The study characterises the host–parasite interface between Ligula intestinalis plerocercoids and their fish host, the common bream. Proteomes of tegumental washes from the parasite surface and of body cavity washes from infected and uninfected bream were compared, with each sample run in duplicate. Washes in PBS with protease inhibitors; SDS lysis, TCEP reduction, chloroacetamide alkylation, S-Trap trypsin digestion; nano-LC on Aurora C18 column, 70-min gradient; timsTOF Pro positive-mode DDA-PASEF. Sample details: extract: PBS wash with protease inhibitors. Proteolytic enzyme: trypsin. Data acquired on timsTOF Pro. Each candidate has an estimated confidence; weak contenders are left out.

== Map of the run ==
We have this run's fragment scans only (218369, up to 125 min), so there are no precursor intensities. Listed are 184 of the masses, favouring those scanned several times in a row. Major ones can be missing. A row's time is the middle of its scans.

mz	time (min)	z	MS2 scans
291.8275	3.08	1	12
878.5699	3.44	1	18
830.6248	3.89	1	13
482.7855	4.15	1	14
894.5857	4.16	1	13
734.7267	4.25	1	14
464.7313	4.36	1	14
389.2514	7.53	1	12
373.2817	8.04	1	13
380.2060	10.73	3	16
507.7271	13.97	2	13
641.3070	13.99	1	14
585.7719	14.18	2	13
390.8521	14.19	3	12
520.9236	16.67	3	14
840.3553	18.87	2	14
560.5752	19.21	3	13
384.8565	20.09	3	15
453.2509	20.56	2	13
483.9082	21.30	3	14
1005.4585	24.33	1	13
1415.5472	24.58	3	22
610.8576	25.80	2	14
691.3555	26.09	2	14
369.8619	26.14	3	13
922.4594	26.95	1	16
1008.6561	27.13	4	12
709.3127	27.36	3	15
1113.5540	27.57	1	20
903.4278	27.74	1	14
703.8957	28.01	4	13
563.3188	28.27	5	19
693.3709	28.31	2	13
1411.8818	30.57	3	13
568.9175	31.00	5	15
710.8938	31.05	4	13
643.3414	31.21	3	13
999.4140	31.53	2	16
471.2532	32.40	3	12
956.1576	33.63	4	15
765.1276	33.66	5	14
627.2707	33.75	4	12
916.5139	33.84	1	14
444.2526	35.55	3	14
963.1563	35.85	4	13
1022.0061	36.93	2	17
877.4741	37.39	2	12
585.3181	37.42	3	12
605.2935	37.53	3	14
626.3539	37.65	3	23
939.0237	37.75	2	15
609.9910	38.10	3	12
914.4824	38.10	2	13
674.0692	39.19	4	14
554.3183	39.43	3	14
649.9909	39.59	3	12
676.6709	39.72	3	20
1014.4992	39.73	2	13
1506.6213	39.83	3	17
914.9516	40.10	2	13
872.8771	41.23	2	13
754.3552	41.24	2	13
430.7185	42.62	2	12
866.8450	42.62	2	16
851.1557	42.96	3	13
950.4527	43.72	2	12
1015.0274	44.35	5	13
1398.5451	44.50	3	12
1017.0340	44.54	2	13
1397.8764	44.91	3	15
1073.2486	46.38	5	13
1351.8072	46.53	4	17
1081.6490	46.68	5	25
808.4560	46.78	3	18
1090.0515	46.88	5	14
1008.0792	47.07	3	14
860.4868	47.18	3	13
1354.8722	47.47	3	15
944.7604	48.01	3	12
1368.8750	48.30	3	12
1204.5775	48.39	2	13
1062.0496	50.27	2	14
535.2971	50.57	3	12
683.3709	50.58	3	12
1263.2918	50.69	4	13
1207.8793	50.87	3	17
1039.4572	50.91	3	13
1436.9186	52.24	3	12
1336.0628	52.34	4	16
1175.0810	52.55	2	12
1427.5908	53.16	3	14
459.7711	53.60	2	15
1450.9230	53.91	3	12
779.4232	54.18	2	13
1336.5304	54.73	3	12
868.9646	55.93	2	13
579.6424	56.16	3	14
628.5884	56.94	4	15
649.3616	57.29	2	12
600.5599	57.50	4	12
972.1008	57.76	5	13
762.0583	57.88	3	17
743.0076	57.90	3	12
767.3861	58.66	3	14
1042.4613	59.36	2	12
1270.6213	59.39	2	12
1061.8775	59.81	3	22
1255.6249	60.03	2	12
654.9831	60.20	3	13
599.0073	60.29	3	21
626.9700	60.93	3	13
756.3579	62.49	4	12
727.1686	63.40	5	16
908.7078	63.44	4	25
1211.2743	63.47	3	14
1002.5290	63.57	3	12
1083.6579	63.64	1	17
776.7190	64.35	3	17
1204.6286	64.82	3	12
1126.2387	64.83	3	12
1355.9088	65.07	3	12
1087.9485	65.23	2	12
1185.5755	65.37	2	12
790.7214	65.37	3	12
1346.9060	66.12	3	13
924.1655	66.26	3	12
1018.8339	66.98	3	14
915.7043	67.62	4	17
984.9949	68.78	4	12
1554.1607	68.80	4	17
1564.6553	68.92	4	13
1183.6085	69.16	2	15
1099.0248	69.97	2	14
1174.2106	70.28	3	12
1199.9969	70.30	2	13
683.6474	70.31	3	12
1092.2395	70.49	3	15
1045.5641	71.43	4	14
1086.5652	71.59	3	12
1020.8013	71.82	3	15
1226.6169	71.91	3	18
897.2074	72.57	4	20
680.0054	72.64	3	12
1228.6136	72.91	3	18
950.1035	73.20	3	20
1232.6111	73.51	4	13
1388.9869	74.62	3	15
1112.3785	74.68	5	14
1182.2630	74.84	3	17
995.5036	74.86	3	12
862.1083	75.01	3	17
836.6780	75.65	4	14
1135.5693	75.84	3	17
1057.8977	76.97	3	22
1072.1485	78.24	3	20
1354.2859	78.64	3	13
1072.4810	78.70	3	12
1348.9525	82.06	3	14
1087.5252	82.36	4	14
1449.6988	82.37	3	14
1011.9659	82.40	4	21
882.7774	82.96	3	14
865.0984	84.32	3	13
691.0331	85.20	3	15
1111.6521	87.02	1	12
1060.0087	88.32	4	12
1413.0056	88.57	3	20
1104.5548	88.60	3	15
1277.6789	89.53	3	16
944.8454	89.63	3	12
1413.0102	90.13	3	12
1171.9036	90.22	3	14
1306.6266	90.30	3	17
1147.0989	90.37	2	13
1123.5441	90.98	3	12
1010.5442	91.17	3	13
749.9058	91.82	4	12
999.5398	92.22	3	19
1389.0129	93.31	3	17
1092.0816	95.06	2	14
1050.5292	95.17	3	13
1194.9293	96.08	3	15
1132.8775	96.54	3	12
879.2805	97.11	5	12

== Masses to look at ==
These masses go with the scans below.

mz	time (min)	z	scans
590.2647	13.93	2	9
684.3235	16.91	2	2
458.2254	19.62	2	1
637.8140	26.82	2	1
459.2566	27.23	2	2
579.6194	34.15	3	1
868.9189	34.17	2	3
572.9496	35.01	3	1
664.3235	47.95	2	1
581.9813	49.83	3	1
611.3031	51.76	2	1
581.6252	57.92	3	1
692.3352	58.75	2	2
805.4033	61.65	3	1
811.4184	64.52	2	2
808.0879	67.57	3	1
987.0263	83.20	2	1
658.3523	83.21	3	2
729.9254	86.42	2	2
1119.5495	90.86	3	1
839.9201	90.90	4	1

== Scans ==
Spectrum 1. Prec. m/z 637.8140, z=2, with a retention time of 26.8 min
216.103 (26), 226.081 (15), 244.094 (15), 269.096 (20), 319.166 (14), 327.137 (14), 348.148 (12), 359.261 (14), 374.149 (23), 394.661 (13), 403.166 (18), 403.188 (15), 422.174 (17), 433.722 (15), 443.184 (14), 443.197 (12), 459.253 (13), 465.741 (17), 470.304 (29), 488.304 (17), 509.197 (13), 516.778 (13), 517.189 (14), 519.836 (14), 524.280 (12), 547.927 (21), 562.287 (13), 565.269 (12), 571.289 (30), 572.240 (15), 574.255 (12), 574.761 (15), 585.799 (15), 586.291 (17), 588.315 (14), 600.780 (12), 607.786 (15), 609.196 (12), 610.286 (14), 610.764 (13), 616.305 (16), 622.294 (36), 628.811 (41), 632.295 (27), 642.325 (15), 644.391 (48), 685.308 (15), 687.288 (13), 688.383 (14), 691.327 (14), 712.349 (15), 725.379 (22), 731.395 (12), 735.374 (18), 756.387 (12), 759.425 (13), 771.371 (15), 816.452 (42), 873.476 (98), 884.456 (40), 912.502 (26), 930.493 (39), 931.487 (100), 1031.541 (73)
Suggested sequence: NETGGGDGVEVLK (0.99)
Peak annotations: 359.261 -> y3+ | 488.304 -> y4+ | 644.391 -> y6+ | 759.425 -> y7+ | 816.452 -> y8+ | 873.476 -> y9+ | 930.493 -> y10+ | 465.741 -> y10++ | 1031.541 -> y11+ | 244.094 -> b2+ | 470.304 -> y4-H2O+ | 226.081 -> b2-H2O+ | 628.811 -> precursor-H2O++

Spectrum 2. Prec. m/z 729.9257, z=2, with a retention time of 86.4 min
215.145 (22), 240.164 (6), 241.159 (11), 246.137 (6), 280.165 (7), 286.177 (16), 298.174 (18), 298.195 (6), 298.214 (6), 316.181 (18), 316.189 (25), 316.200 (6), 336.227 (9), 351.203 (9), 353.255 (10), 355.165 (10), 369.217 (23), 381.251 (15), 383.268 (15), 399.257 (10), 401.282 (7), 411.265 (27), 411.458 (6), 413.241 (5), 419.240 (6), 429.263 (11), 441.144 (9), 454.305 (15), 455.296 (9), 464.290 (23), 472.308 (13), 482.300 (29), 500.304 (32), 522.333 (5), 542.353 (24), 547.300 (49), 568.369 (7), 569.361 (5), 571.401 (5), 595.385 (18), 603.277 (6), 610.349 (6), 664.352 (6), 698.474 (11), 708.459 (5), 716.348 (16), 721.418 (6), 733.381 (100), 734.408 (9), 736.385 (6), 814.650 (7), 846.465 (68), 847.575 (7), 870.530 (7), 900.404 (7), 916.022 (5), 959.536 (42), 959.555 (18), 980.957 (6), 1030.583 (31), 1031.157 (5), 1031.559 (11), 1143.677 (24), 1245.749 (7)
Suggested sequence: TLTLALLWQLMR (0.60); TLTLALIWQLMR (0.40)
The I/L forms fit the peaks equally well.
Peak annotations for the first candidate: 419.240 -> y3+ | 547.300 -> y4+ | 733.381 -> y5+ | 846.465 -> y6+ | 959.555 -> y7+ | 1030.583 -> y8+ | 1143.677 -> y9+ | 316.189 -> b3+ | 429.263 -> b4+ | 500.304 -> b5+ | 716.348 -> y5-NH3+ | 298.174 -> b3-H2O+ | 411.265 -> b4-H2O+ | 482.300 -> b5-H2O+ | 595.385 -> b6-H2O+ | 708.459 -> b7-H2O+ | 721.418 -> precursor-NH3++ | 286.177 -> int(TLA) | 298.214 -> int(LAL) | 399.257 -> int(LTLA)

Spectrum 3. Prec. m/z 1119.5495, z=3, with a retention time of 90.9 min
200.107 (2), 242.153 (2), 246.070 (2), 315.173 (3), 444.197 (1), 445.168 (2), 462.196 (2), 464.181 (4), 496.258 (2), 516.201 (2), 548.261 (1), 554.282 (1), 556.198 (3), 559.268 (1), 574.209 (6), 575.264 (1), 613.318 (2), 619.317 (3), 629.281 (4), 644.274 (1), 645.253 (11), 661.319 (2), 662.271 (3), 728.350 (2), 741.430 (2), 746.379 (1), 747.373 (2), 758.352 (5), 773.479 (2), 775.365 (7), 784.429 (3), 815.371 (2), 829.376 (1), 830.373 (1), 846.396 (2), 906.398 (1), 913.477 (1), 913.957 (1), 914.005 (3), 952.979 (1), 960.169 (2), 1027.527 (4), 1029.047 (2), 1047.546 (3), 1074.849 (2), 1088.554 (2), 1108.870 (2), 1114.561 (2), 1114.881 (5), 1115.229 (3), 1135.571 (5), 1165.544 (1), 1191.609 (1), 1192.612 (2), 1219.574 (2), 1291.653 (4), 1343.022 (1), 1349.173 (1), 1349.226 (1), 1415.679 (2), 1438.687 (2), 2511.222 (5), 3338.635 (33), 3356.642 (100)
Suggested sequence: QAFDEAIAELDTLNEESYKDSTLIMQLLR (0.90)
Peak annotations: 773.479 -> y6+ | 784.429 -> y13++ | 913.477 -> y15++ | 1191.609 -> y20++ | 2511.222 -> y21+ | 1291.653 -> y22++ | 200.107 -> b2+ | 462.196 -> b4+ | 662.271 -> b6+ | 775.365 -> b7+ | 846.396 -> b8+ | 445.168 -> b4-NH3+ | 574.209 -> b5-NH3+ | 644.274 -> b6-H2O+ | 645.253 -> b6-NH3+ | 829.376 -> b8-NH3+ | 3356.642 -> precursor+

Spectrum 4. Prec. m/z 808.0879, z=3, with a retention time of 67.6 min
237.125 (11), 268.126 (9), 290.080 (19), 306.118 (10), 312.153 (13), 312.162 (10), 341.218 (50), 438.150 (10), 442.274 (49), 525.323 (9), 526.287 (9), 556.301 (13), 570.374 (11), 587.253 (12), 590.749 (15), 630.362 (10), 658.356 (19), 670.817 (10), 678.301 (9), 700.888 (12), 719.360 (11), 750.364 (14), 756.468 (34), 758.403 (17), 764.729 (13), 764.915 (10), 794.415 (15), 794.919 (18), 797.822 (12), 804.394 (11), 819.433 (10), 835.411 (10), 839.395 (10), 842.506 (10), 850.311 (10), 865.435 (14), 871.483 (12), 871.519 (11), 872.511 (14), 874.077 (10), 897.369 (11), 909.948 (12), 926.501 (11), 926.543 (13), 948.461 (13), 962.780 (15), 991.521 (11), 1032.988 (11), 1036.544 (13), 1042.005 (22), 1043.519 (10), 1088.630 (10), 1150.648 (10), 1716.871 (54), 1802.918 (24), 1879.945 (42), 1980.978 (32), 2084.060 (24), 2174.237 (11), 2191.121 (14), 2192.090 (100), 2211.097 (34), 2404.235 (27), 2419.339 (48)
Suggested sequence: LVQTTYEC(+57.02)LMQAIDSVKPGIR (0.90)
Peak annotations: 570.374 -> y5+ | 756.468 -> y7+ | 871.483 -> y8+ | 794.415 -> y14++ | 1716.871 -> y15+ | 1879.945 -> y16+ | 341.218 -> b3+ | 442.274 -> b4+ | 835.411 -> b7+ | 1980.978 -> b17+ | 1032.988 -> y18-NH3++ | 2192.090 -> y19-H2O+ | 526.287 -> b5-NH3+ | 794.919 -> y14++ iso1

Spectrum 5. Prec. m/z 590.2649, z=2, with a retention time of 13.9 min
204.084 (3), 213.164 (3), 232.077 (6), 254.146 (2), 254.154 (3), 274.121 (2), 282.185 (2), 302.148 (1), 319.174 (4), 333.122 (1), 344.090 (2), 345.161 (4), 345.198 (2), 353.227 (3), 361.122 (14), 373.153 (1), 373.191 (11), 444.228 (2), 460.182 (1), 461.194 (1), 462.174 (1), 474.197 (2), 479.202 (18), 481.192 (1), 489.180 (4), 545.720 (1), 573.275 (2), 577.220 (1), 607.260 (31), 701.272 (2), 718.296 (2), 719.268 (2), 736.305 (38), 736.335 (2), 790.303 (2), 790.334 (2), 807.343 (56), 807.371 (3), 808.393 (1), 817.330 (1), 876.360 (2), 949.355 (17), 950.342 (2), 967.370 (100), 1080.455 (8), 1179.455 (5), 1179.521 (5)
Suggested sequence: VIC(+57.02)AEQC(+57.02)SGR (0.99)
Peak annotations: 319.174 -> y3+ | 479.202 -> y4+ | 607.260 -> y5+ | 736.305 -> y6+ | 807.343 -> y7+ | 967.370 -> y8+ | 1080.455 -> y9+ | 213.164 -> b2+ | 373.191 -> b3+ | 444.228 -> b4+ | 573.275 -> b5+ | 302.148 -> y3-NH3+ | 461.194 -> y4-H2O+ | 462.174 -> y4-NH3+ | 718.296 -> y6-H2O+ | 719.268 -> y6-NH3+ | 790.303 -> y7-NH3+ | 949.355 -> y8-H2O+ | 950.342 -> y8-NH3+ | 345.198 -> a3+ | 1179.521 -> precursor+ | 232.077 -> int(C(+57.02)A) | 274.121 -> int(IC(+57.02)) | 345.161 -> int(IC(+57.02)A) | 489.180 -> int(C(+57.02)AEQ)

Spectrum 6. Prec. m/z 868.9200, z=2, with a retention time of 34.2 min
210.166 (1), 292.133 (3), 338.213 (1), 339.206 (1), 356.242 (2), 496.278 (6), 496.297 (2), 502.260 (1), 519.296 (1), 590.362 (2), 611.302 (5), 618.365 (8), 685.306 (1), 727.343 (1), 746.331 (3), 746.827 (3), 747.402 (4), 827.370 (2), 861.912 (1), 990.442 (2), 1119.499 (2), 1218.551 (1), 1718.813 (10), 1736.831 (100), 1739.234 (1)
Suggested sequence: KVQYVEYTDDTFTK (0.90)
Peak annotations: 496.278 -> y4+ | 611.302 -> y5+ | 827.370 -> y7+ | 990.442 -> y8+ | 1119.499 -> y9+ | 1218.551 -> y10+ | 519.296 -> b4+ | 618.365 -> b5+ | 747.402 -> b6+ | 746.331 -> y12-H2O++ | 746.827 -> y12-NH3++ | 338.213 -> b3-H2O+ | 339.206 -> b3-NH3+ | 502.260 -> b4-NH3+ | 1736.831 -> precursor+

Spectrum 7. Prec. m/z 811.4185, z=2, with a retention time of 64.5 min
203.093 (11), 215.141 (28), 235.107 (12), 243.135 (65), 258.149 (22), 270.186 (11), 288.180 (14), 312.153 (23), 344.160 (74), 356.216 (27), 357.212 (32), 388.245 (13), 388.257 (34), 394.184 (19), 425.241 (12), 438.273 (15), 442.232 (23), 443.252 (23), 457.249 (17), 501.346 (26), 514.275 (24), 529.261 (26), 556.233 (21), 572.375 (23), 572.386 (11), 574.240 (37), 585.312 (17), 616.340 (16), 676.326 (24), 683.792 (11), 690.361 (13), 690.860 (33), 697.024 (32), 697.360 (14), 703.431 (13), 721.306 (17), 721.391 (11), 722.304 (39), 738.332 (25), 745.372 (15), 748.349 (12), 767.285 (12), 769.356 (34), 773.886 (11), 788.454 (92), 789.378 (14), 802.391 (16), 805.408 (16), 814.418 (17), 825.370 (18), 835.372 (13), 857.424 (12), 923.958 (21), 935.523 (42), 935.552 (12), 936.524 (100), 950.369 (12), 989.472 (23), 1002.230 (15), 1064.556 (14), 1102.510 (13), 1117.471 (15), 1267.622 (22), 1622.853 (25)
Suggested sequence: LEISDEFSEAIGALK (0.99)
Peak annotations: 388.257 -> y4+ | 501.346 -> y5+ | 572.375 -> y6+ | 788.454 -> y8+ | 935.523 -> y9+ | 1064.556 -> y10+ | 690.361 -> y13++ | 243.135 -> b2+ | 356.216 -> b3+ | 443.252 -> b4+ | 425.241 -> b4-H2O+ | 215.141 -> a2+

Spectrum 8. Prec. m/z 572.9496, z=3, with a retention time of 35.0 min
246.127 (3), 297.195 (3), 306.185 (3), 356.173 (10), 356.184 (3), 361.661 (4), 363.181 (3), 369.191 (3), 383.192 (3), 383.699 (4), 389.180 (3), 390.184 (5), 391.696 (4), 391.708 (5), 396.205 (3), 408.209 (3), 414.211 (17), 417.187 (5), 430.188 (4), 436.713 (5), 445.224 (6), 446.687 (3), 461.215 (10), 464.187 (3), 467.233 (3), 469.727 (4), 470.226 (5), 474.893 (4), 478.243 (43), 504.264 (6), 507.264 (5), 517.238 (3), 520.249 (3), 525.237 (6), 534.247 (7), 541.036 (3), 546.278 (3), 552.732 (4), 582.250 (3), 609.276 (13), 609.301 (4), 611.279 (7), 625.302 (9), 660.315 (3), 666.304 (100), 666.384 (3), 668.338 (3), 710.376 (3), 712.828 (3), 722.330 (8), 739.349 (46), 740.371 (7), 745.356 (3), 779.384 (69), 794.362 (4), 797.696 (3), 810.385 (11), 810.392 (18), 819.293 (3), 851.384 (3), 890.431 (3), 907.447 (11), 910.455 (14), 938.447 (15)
Suggested sequence: LYHPNNAQLGMATMR (0.99)
Peak annotations: 478.243 -> y4+ | 609.276 -> y5+ | 666.304 -> y6+ | 779.384 -> y7+ | 907.447 -> y8+ | 414.211 -> b3+ | 625.302 -> b5+ | 739.349 -> b6+ | 810.392 -> b7+ | 938.447 -> b8+ | 469.727 -> b8++ | 390.184 -> y3-NH3+ | 461.215 -> y4-NH3+ | 890.431 -> y8-NH3+ | 445.224 -> y8-H2O++ | 396.205 -> b3-H2O+ | 722.330 -> b6-NH3+ | 361.661 -> b6-NH3++ | 910.455 -> a8+ | 525.237 -> int(PNNAQ) | 470.226 -> b8++ iso1

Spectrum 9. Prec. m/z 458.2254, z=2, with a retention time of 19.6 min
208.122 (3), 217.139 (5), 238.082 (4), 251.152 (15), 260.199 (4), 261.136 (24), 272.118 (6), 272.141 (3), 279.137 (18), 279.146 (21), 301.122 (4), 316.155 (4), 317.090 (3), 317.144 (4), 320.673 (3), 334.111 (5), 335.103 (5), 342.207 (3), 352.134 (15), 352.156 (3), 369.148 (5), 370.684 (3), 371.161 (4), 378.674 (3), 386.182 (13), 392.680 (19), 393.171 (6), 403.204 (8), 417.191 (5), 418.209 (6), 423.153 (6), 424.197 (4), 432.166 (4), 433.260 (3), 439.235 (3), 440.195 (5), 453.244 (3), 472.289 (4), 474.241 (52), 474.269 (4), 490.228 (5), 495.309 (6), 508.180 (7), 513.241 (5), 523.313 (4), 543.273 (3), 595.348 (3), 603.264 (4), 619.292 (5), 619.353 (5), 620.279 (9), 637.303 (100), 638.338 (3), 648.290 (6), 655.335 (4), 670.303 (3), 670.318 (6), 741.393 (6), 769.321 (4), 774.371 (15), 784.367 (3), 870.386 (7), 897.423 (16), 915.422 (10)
Suggested sequence: (+27.99)-LHYANNR (0.80)
Peak annotations: 403.204 -> y3+ | 474.241 -> y4+ | 637.303 -> y5+ | 774.371 -> y6+ | 279.146 -> b2+ | 513.241 -> b4+ | 386.182 -> y3-NH3+ | 620.279 -> y5-NH3+ | 261.136 -> b2-H2O+ | 424.197 -> b3-H2O+ | 251.152 -> a2+

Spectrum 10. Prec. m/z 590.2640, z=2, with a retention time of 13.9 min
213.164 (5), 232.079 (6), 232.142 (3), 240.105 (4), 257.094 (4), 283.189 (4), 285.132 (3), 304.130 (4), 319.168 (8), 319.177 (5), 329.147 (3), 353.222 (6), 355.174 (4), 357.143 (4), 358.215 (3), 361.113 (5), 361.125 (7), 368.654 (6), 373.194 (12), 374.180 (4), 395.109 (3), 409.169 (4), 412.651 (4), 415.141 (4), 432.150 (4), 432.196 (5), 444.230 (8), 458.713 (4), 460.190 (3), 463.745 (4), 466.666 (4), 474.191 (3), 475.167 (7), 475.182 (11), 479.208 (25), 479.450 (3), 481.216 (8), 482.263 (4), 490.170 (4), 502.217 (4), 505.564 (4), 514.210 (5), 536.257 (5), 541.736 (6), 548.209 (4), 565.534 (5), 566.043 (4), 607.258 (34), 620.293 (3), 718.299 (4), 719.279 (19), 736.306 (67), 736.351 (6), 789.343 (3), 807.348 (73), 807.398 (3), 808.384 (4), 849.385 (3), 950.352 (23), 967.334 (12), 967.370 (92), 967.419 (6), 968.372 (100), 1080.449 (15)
Same precursor as scan 5 and at about the same time. Recurring here: scan 5's b4+, y3+, y4+, y5+, y6+, y7+, y8+ and y9+.
Suggested sequence: VIC(+57.02)AEQC(+57.02)SGR (0.99)
Peak annotations: 232.142 -> y2+ | 319.168 -> y3+ | 479.208 -> y4+ | 607.258 -> y5+ | 304.130 -> y5++ | 736.306 -> y6+ | 368.654 -> y6++ | 807.348 -> y7+ | 967.370 -> y8+ | 1080.449 -> y9+ | 213.164 -> b2+ | 373.194 -> b3+ | 444.230 -> b4+ | 718.299 -> y6-H2O+ | 719.279 -> y6-NH3+ | 789.343 -> y7-H2O+ | 950.352 -> y8-NH3+ | 475.182 -> y8-H2O++ | 355.174 -> b3-H2O+ | 329.147 -> int(AEQ) | 968.372 -> y8+ iso1

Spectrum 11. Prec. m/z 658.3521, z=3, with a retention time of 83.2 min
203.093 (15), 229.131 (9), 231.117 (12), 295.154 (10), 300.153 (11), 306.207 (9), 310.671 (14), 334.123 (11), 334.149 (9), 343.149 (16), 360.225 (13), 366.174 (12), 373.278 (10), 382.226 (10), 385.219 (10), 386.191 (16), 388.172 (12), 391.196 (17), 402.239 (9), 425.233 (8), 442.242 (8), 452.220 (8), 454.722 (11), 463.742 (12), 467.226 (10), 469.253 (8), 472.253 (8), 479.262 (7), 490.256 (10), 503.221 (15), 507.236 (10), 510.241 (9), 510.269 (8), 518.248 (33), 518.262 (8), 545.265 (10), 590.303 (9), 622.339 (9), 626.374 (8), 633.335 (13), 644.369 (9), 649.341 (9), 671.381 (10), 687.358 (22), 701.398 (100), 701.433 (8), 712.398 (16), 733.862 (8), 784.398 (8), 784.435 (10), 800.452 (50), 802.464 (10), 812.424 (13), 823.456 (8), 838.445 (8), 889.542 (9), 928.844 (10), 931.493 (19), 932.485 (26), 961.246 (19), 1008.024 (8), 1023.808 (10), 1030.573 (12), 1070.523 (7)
Suggested sequence: MMAIAPNLTVMVGELVGAR (0.90)
Peak annotations: 402.239 -> y4+ | 644.369 -> y6+ | 701.398 -> y7+ | 800.452 -> y8+ | 931.493 -> y9+ | 1030.573 -> y10+ | 334.123 -> b3+ | 518.248 -> b5+ | 229.131 -> y2-NH3+ | 385.219 -> y4-NH3+ | 626.374 -> y6-H2O+ | 300.153 -> int(GEL)

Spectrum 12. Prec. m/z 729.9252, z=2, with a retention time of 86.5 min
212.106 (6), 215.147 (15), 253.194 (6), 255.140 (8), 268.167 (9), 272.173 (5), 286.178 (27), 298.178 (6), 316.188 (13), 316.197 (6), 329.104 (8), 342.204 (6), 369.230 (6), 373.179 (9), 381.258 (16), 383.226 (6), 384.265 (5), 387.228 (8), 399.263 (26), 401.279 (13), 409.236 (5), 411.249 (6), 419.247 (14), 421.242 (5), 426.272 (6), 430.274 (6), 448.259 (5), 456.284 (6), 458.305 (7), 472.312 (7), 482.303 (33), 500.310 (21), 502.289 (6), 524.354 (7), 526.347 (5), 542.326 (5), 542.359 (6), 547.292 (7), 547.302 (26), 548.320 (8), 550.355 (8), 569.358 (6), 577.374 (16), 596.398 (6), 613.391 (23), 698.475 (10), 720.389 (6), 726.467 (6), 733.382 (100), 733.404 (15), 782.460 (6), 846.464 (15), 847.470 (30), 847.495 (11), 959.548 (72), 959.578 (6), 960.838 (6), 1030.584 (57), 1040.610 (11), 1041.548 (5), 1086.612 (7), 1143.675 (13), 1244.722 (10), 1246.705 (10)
Suggested sequence: TLTLALLWQLMR (0.60); TLTLALIWQLMR (0.40)
The I/L forms fit the peaks equally well.
Peak annotations for the first candidate: 419.247 -> y3+ | 547.302 -> y4+ | 733.382 -> y5+ | 846.464 -> y6+ | 959.548 -> y7+ | 1030.584 -> y8+ | 1143.675 -> y9+ | 1244.722 -> y10+ | 316.188 -> b3+ | 500.310 -> b5+ | 613.391 -> b6+ | 726.467 -> b7+ | 1040.610 -> b9+ | 298.178 -> b3-H2O+ | 482.303 -> b5-H2O+ | 472.312 -> a5+ | 698.475 -> a7+ | 268.167 -> int(TLA-H2O) | 286.178 -> int(TLA)

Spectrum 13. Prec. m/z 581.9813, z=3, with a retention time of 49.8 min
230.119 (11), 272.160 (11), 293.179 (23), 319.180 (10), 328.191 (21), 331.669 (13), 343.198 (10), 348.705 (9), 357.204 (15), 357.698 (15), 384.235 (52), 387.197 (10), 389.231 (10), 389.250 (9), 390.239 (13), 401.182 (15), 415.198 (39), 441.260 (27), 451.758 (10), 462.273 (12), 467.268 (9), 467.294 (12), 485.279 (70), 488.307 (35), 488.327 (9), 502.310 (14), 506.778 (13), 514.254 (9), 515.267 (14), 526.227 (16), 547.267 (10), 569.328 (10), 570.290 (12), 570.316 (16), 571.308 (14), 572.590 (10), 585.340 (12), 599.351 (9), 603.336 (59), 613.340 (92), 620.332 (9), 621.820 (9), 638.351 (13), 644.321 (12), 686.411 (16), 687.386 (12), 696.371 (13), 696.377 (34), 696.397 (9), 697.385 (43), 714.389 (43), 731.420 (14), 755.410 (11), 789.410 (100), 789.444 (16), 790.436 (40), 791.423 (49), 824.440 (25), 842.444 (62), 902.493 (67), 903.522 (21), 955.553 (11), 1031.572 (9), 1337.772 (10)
Suggested sequence: NRLTQSK(+27.99)VWDVIEK (0.20); NRLTQS(+27.99)KVWDVIEK (0.15)
The fragments leave the site open.
Peak annotations for the first candidate: 488.307 -> y4+ | 603.336 -> y5+ | 789.410 -> y6+ | 384.235 -> b3+ | 485.279 -> b4+ | 613.340 -> b5+ | 571.308 -> b9++ | 621.820 -> y10-NH3++ | 467.268 -> b4-H2O+ | 343.198 -> int(LTQ) | 401.182 -> int(VWD)

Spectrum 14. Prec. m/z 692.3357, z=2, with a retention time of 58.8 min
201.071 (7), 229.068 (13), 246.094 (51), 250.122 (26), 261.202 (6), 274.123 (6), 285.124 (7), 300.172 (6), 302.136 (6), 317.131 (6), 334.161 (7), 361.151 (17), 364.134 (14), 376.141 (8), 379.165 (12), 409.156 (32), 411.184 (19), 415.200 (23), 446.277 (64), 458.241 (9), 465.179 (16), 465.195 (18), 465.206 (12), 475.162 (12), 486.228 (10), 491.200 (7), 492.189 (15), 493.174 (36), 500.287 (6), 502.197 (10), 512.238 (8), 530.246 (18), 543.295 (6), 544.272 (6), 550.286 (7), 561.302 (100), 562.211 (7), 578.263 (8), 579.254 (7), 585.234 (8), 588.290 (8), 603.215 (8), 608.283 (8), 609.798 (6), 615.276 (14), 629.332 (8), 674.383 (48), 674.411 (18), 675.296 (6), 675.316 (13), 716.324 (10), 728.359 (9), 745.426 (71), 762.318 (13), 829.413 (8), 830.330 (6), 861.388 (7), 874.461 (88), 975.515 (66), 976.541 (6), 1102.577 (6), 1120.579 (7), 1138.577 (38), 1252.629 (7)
Suggested sequence: MNYTEAIDWLK (0.99)
Peak annotations: 446.277 -> y3+ | 561.302 -> y4+ | 674.383 -> y5+ | 745.426 -> y6+ | 874.461 -> y7+ | 975.515 -> y8+ | 1138.577 -> y9+ | 1252.629 -> y10+ | 246.094 -> b2+ | 409.156 -> b3+ | 543.295 -> y4-H2O+ | 544.272 -> y4-NH3+ | 1120.579 -> y9-H2O+ | 229.068 -> b2-NH3+ | 492.189 -> b4-H2O+ | 493.174 -> b4-NH3+ | 300.172 -> int(WL) | 302.136 -> int(TEA) | 415.200 -> int(IDW) | 465.195 -> int(YTEA)

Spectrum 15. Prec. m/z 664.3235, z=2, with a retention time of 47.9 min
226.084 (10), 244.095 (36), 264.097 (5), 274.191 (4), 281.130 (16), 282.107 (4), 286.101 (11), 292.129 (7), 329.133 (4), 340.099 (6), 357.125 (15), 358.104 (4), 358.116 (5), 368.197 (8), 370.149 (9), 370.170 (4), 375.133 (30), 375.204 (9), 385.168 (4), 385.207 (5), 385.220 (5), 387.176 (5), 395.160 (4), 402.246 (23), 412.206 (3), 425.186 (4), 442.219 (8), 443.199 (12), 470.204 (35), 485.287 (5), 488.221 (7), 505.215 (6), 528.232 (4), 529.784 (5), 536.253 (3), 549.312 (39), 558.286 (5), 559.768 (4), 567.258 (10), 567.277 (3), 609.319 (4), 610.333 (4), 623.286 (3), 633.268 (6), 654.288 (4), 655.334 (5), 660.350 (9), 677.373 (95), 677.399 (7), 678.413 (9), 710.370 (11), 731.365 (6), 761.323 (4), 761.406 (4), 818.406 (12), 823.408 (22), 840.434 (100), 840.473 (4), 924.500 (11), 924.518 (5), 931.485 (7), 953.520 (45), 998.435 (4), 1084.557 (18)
Suggested sequence: ENMLYQFQVR (0.99)
Peak annotations: 274.191 -> y2+ | 402.246 -> y3+ | 549.312 -> y4+ | 677.373 -> y5+ | 840.434 -> y6+ | 953.520 -> y7+ | 1084.557 -> y8+ | 244.095 -> b2+ | 375.133 -> b3+ | 488.221 -> b4+ | 385.220 -> y3-NH3+ | 660.350 -> y5-NH3+ | 823.408 -> y6-NH3+ | 412.206 -> y6-NH3++ | 226.084 -> b2-H2O+ | 357.125 -> b3-H2O+ | 358.104 -> b3-NH3+ | 470.204 -> b4-H2O+ | 633.268 -> b5-H2O+ | 761.323 -> b6-H2O+ | 655.334 -> precursor-H2O++ | 292.129 -> int(YQ) | 375.204 -> int(FQV) | 536.253 -> int(MLYQ) | 567.258 -> int(YQFQ)

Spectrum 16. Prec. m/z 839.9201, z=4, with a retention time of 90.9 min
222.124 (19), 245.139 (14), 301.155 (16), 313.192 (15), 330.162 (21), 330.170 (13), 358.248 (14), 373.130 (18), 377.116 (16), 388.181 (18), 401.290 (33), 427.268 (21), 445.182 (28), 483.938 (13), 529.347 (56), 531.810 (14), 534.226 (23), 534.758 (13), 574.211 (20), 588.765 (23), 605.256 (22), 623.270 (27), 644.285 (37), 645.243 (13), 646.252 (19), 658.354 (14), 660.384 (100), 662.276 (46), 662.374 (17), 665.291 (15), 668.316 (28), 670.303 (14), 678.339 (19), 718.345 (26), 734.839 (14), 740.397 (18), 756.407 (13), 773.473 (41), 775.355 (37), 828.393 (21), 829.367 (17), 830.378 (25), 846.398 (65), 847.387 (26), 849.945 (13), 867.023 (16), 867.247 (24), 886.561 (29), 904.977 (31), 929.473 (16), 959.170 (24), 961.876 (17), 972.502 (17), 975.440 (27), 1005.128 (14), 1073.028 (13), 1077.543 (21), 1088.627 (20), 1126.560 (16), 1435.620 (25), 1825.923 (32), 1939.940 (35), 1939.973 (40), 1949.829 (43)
Same neutral mass as scan 3, in a different charge state and at about the same time. Shared peaks include that scan's b6+, b7+, b8+ and y6+.
Suggested sequence: QAFDEAIAELDTLNEESYKDSTLIMQLLR (0.90)
Peak annotations: 401.290 -> y3+ | 529.347 -> y4+ | 660.384 -> y5+ | 773.473 -> y6+ | 886.561 -> y7+ | 1825.923 -> y15+ | 1939.973 -> y16+ | 1077.543 -> y18++ | 662.276 -> b6+ | 775.355 -> b7+ | 846.398 -> b8+ | 975.440 -> b9+ | 1126.560 -> y19-NH3++ | 574.211 -> b5-NH3+ | 645.243 -> b6-NH3+ | 828.393 -> b8-H2O+ | 829.367 -> b8-NH3+

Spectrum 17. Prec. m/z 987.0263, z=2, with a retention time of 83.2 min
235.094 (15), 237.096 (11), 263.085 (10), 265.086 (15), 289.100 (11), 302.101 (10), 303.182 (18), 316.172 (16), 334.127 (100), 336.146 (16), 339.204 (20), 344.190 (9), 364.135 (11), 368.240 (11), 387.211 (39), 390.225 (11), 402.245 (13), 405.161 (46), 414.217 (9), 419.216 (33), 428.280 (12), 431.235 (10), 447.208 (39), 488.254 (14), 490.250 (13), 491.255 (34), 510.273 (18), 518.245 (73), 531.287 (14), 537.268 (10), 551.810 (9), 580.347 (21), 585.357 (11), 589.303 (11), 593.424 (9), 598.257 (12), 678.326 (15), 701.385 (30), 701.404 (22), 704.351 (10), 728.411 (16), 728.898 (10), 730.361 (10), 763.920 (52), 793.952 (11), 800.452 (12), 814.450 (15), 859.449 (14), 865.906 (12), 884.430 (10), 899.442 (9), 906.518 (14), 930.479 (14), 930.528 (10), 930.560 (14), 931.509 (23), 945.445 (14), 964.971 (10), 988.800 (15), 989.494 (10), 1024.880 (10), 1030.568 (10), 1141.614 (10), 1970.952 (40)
Same neutral mass as scan 11, at another charge and at about the same time. The peaks in common include scan 11's b3+, b5+, y4+, y7+, y8+, y9+ and y10+.
Suggested sequence: MMAIAPNLTVMVGELVGAR (0.98)
Peak annotations: 303.182 -> y3+ | 402.245 -> y4+ | 701.385 -> y7+ | 800.452 -> y8+ | 931.509 -> y9+ | 1030.568 -> y10+ | 728.411 -> y14++ | 763.920 -> y15++ | 263.085 -> b2+ | 334.127 -> b3+ | 447.208 -> b4+ | 518.245 -> b5+ | 235.094 -> a2+ | 419.216 -> a4+ | 490.250 -> a5+

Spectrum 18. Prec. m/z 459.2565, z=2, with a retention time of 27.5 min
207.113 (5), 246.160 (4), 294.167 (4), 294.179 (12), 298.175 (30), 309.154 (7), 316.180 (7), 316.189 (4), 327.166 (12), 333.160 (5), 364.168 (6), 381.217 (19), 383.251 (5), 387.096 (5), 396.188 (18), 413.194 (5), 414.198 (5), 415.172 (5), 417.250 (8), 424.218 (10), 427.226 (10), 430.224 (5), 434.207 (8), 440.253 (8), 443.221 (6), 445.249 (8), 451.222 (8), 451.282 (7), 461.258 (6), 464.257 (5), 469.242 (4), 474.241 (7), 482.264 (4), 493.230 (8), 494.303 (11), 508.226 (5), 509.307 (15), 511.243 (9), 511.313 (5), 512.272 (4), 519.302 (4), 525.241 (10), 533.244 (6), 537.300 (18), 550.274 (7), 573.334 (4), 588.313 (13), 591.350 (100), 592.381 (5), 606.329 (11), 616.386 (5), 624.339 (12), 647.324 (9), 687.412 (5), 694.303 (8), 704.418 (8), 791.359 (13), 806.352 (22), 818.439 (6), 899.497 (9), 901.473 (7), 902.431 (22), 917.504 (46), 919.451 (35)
Suggested sequence: (-17.03)-QSKPLSFK (0.90)
Peak annotations: 294.179 -> y2+ | 381.217 -> y3+ | 494.303 -> y4+ | 591.350 -> y5+ | 327.166 -> b3+ | 424.218 -> b4+ | 537.300 -> b5+ | 624.339 -> b6+ | 573.334 -> y5-H2O+ | 309.154 -> b3-H2O+ | 519.302 -> b5-H2O+ | 606.329 -> b6-H2O+ | 509.307 -> a5+ | 917.504 -> precursor+ | 298.175 -> int(PLS)

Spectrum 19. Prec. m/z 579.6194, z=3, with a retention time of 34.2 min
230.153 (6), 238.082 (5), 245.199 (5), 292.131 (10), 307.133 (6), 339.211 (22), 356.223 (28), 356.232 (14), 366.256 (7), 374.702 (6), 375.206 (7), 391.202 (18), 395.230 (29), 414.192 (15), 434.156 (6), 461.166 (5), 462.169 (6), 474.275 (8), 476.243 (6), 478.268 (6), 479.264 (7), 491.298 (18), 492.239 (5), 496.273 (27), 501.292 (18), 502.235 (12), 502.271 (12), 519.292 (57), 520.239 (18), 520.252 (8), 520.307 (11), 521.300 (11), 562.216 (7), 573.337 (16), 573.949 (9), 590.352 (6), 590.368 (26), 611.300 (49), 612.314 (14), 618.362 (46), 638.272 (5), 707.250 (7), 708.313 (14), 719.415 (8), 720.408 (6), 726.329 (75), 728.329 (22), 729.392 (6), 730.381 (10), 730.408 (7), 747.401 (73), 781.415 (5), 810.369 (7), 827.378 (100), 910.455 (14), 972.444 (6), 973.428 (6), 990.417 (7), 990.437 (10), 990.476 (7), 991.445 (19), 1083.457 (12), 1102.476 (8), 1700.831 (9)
Same neutral mass as scan 6, in a different charge state and at about the same time. The peaks in common include scan 6's b4+, b5+, b6+, y4+, y5+, y7+ and y8+.
Suggested sequence: KVQYVEYTDDTFTK (0.99)
Peak annotations: 395.230 -> y3+ | 496.273 -> y4+ | 611.300 -> y5+ | 726.329 -> y6+ | 827.378 -> y7+ | 414.192 -> y7++ | 990.437 -> y8+ | 356.232 -> b3+ | 519.292 -> b4+ | 618.362 -> b5+ | 747.401 -> b6+ | 910.455 -> b7+ | 230.153 -> y2-H2O+ | 478.268 -> y4-H2O+ | 708.313 -> y6-H2O+ | 972.444 -> y8-H2O+ | 973.428 -> y8-NH3+ | 1102.476 -> y9-NH3+ | 501.292 -> b4-H2O+ | 502.271 -> b4-NH3+ | 729.392 -> b6-H2O+ | 730.381 -> b6-NH3+ | 491.298 -> a4+ | 590.368 -> a5+ | 573.949 -> precursor-NH3+++ | 292.131 -> int(QY) | 520.239 -> int(QYVE)

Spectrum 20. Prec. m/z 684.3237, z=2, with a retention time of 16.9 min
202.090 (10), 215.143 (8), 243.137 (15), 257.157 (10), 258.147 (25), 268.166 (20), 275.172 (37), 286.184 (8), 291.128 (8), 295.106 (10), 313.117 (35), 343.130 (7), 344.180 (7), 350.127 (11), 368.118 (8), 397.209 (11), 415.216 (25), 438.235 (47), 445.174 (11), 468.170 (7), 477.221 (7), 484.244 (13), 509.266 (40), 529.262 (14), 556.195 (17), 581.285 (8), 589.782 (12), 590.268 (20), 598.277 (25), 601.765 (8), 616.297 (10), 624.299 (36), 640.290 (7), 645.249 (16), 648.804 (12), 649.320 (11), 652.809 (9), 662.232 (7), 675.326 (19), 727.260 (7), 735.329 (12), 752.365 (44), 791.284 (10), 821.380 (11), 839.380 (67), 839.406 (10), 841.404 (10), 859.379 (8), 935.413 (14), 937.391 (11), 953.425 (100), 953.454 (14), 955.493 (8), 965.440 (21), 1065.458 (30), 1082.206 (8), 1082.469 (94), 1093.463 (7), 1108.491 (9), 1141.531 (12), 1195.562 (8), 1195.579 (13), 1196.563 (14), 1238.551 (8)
Suggested sequence: ATIENSQDAYQK (0.99)
Peak annotations: 275.172 -> y2+ | 438.235 -> y3+ | 509.266 -> y4+ | 624.299 -> y5+ | 752.365 -> y6+ | 839.380 -> y7+ | 953.425 -> y8+ | 477.221 -> y8++ | 1082.469 -> y9+ | 1195.562 -> y10+ | 598.277 -> y10++ | 648.804 -> y11++ | 415.216 -> b4+ | 529.262 -> b5+ | 616.297 -> b6+ | 859.379 -> b8+ | 1093.463 -> b10+ | 258.147 -> y2-NH3+ | 735.329 -> y6-NH3+ | 821.380 -> y7-H2O+ | 935.413 -> y8-H2O+ | 1065.458 -> y9-NH3+ | 589.782 -> y10-NH3++ | 640.290 -> y11-NH3++ | 268.166 -> b3-H2O+ | 397.209 -> b4-H2O+ | 675.326 -> precursor-H2O++ | 344.180 -> int(TIE)

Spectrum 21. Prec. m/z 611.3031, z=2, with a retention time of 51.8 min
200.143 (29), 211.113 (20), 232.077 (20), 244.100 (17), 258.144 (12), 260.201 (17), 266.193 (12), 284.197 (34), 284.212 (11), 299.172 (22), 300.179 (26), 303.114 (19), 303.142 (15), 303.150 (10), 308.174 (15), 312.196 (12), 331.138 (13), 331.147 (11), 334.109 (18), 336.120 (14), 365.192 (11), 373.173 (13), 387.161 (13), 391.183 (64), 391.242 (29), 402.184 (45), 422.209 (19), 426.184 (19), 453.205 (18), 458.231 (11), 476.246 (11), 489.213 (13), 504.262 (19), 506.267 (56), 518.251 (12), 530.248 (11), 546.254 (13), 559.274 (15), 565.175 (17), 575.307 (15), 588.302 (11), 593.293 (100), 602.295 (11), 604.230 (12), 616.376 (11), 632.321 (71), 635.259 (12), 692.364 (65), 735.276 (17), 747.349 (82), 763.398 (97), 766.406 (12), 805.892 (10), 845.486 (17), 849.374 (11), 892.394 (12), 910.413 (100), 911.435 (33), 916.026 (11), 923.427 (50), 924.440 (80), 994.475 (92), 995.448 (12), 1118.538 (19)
Suggested sequence: NLAC(+57.02)AVSDMLK (0.99)
Peak annotations: 260.201 -> y2+ | 391.242 -> y3+ | 506.267 -> y4+ | 593.293 -> y5+ | 692.364 -> y6+ | 763.398 -> y7+ | 923.427 -> y8+ | 994.475 -> y9+ | 299.172 -> b3+ | 530.248 -> b5+ | 200.143 -> a2+ | 602.295 -> precursor-H2O++ | 258.144 -> int(AVS) | 303.114 -> int(AC(+57.02)A) | 331.147 -> int(C(+57.02)AV) | 334.109 -> int(SDM) | 373.173 -> int(AVSD) | 402.184 -> int(AC(+57.02)AV)

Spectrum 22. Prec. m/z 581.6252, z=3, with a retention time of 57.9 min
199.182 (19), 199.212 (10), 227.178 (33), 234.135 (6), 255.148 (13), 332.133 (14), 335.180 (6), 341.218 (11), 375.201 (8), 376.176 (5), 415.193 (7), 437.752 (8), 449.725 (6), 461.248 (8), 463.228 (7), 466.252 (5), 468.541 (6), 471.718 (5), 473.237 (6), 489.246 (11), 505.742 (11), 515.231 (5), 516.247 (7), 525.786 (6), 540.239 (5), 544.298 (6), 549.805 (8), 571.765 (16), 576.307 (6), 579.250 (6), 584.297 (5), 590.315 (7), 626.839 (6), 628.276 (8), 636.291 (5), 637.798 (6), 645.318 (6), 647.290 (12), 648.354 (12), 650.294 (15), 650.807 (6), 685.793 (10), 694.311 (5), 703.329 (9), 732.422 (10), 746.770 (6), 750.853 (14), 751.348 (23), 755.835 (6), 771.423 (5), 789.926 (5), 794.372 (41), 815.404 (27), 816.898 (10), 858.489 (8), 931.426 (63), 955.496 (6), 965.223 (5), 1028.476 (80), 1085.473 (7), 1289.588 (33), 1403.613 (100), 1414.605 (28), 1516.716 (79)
Suggested sequence: ILINFNPHFDLEDR (0.90)
Peak annotations: 647.290 -> y5+ | 794.372 -> y6+ | 931.426 -> y7+ | 1028.476 -> y8+ | 571.765 -> y9++ | 1289.588 -> y10+ | 1516.716 -> y12+ | 815.404 -> y13++ | 227.178 -> b2+ | 505.742 -> y8-H2O++ | 636.291 -> y10-H2O++ | 199.182 -> a2+ | 341.218 -> int(LIN) | 375.201 -> int(INF) | 489.246 -> int(INFN)

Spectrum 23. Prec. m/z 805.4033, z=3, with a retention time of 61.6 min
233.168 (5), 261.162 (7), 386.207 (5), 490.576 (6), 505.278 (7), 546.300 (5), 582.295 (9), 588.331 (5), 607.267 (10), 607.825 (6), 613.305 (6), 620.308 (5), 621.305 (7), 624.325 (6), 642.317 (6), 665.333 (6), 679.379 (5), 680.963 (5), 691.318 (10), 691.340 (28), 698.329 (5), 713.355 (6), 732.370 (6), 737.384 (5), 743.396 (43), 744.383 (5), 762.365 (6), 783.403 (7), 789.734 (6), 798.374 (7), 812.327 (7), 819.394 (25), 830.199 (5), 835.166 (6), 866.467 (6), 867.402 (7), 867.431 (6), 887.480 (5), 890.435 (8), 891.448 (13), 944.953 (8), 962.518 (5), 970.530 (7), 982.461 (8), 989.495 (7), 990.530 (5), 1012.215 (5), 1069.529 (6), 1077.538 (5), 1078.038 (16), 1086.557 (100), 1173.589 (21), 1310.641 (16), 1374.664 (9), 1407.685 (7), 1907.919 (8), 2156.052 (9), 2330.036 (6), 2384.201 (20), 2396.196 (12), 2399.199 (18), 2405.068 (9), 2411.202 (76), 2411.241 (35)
Suggested sequence: none found

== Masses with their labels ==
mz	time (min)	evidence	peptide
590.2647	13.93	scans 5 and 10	VIC(+57.02)AEQC(+57.02)SGR
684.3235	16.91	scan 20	ATIENSQDAYQK
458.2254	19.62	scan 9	(+27.99)-LHYANNR (uncertain)
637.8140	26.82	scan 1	NETGGGDGVEVLK
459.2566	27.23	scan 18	(-17.03)-QSKPLSFK
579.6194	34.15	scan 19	KVQYVEYTDDTFTK
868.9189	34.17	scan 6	KVQYVEYTDDTFTK
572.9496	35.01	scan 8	LYHPNNAQLGMATMR
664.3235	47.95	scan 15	ENMLYQFQVR
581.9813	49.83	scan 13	NRLTQSK(+27.99)VWDVIEK (only a guess)
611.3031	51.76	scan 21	NLAC(+57.02)AVSDMLK
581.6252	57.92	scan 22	ILINFNPHFDLEDR
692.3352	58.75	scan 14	MNYTEAIDWLK
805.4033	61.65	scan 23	unlabelled
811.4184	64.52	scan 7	LEISDEFSEAIGALK
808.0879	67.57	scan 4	LVQTTYEC(+57.02)LMQAIDSVKPGIR
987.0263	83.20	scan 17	MMAIAPNLTVMVGELVGAR
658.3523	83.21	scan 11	MMAIAPNLTVMVGELVGAR
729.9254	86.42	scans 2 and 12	TLTLALLWQLMR (I or L uncertain)
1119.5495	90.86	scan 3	QAFDEAIAELDTLNEESYKDSTLIMQLLR
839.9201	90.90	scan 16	QAFDEAIAELDTLNEESYKDSTLIMQLLR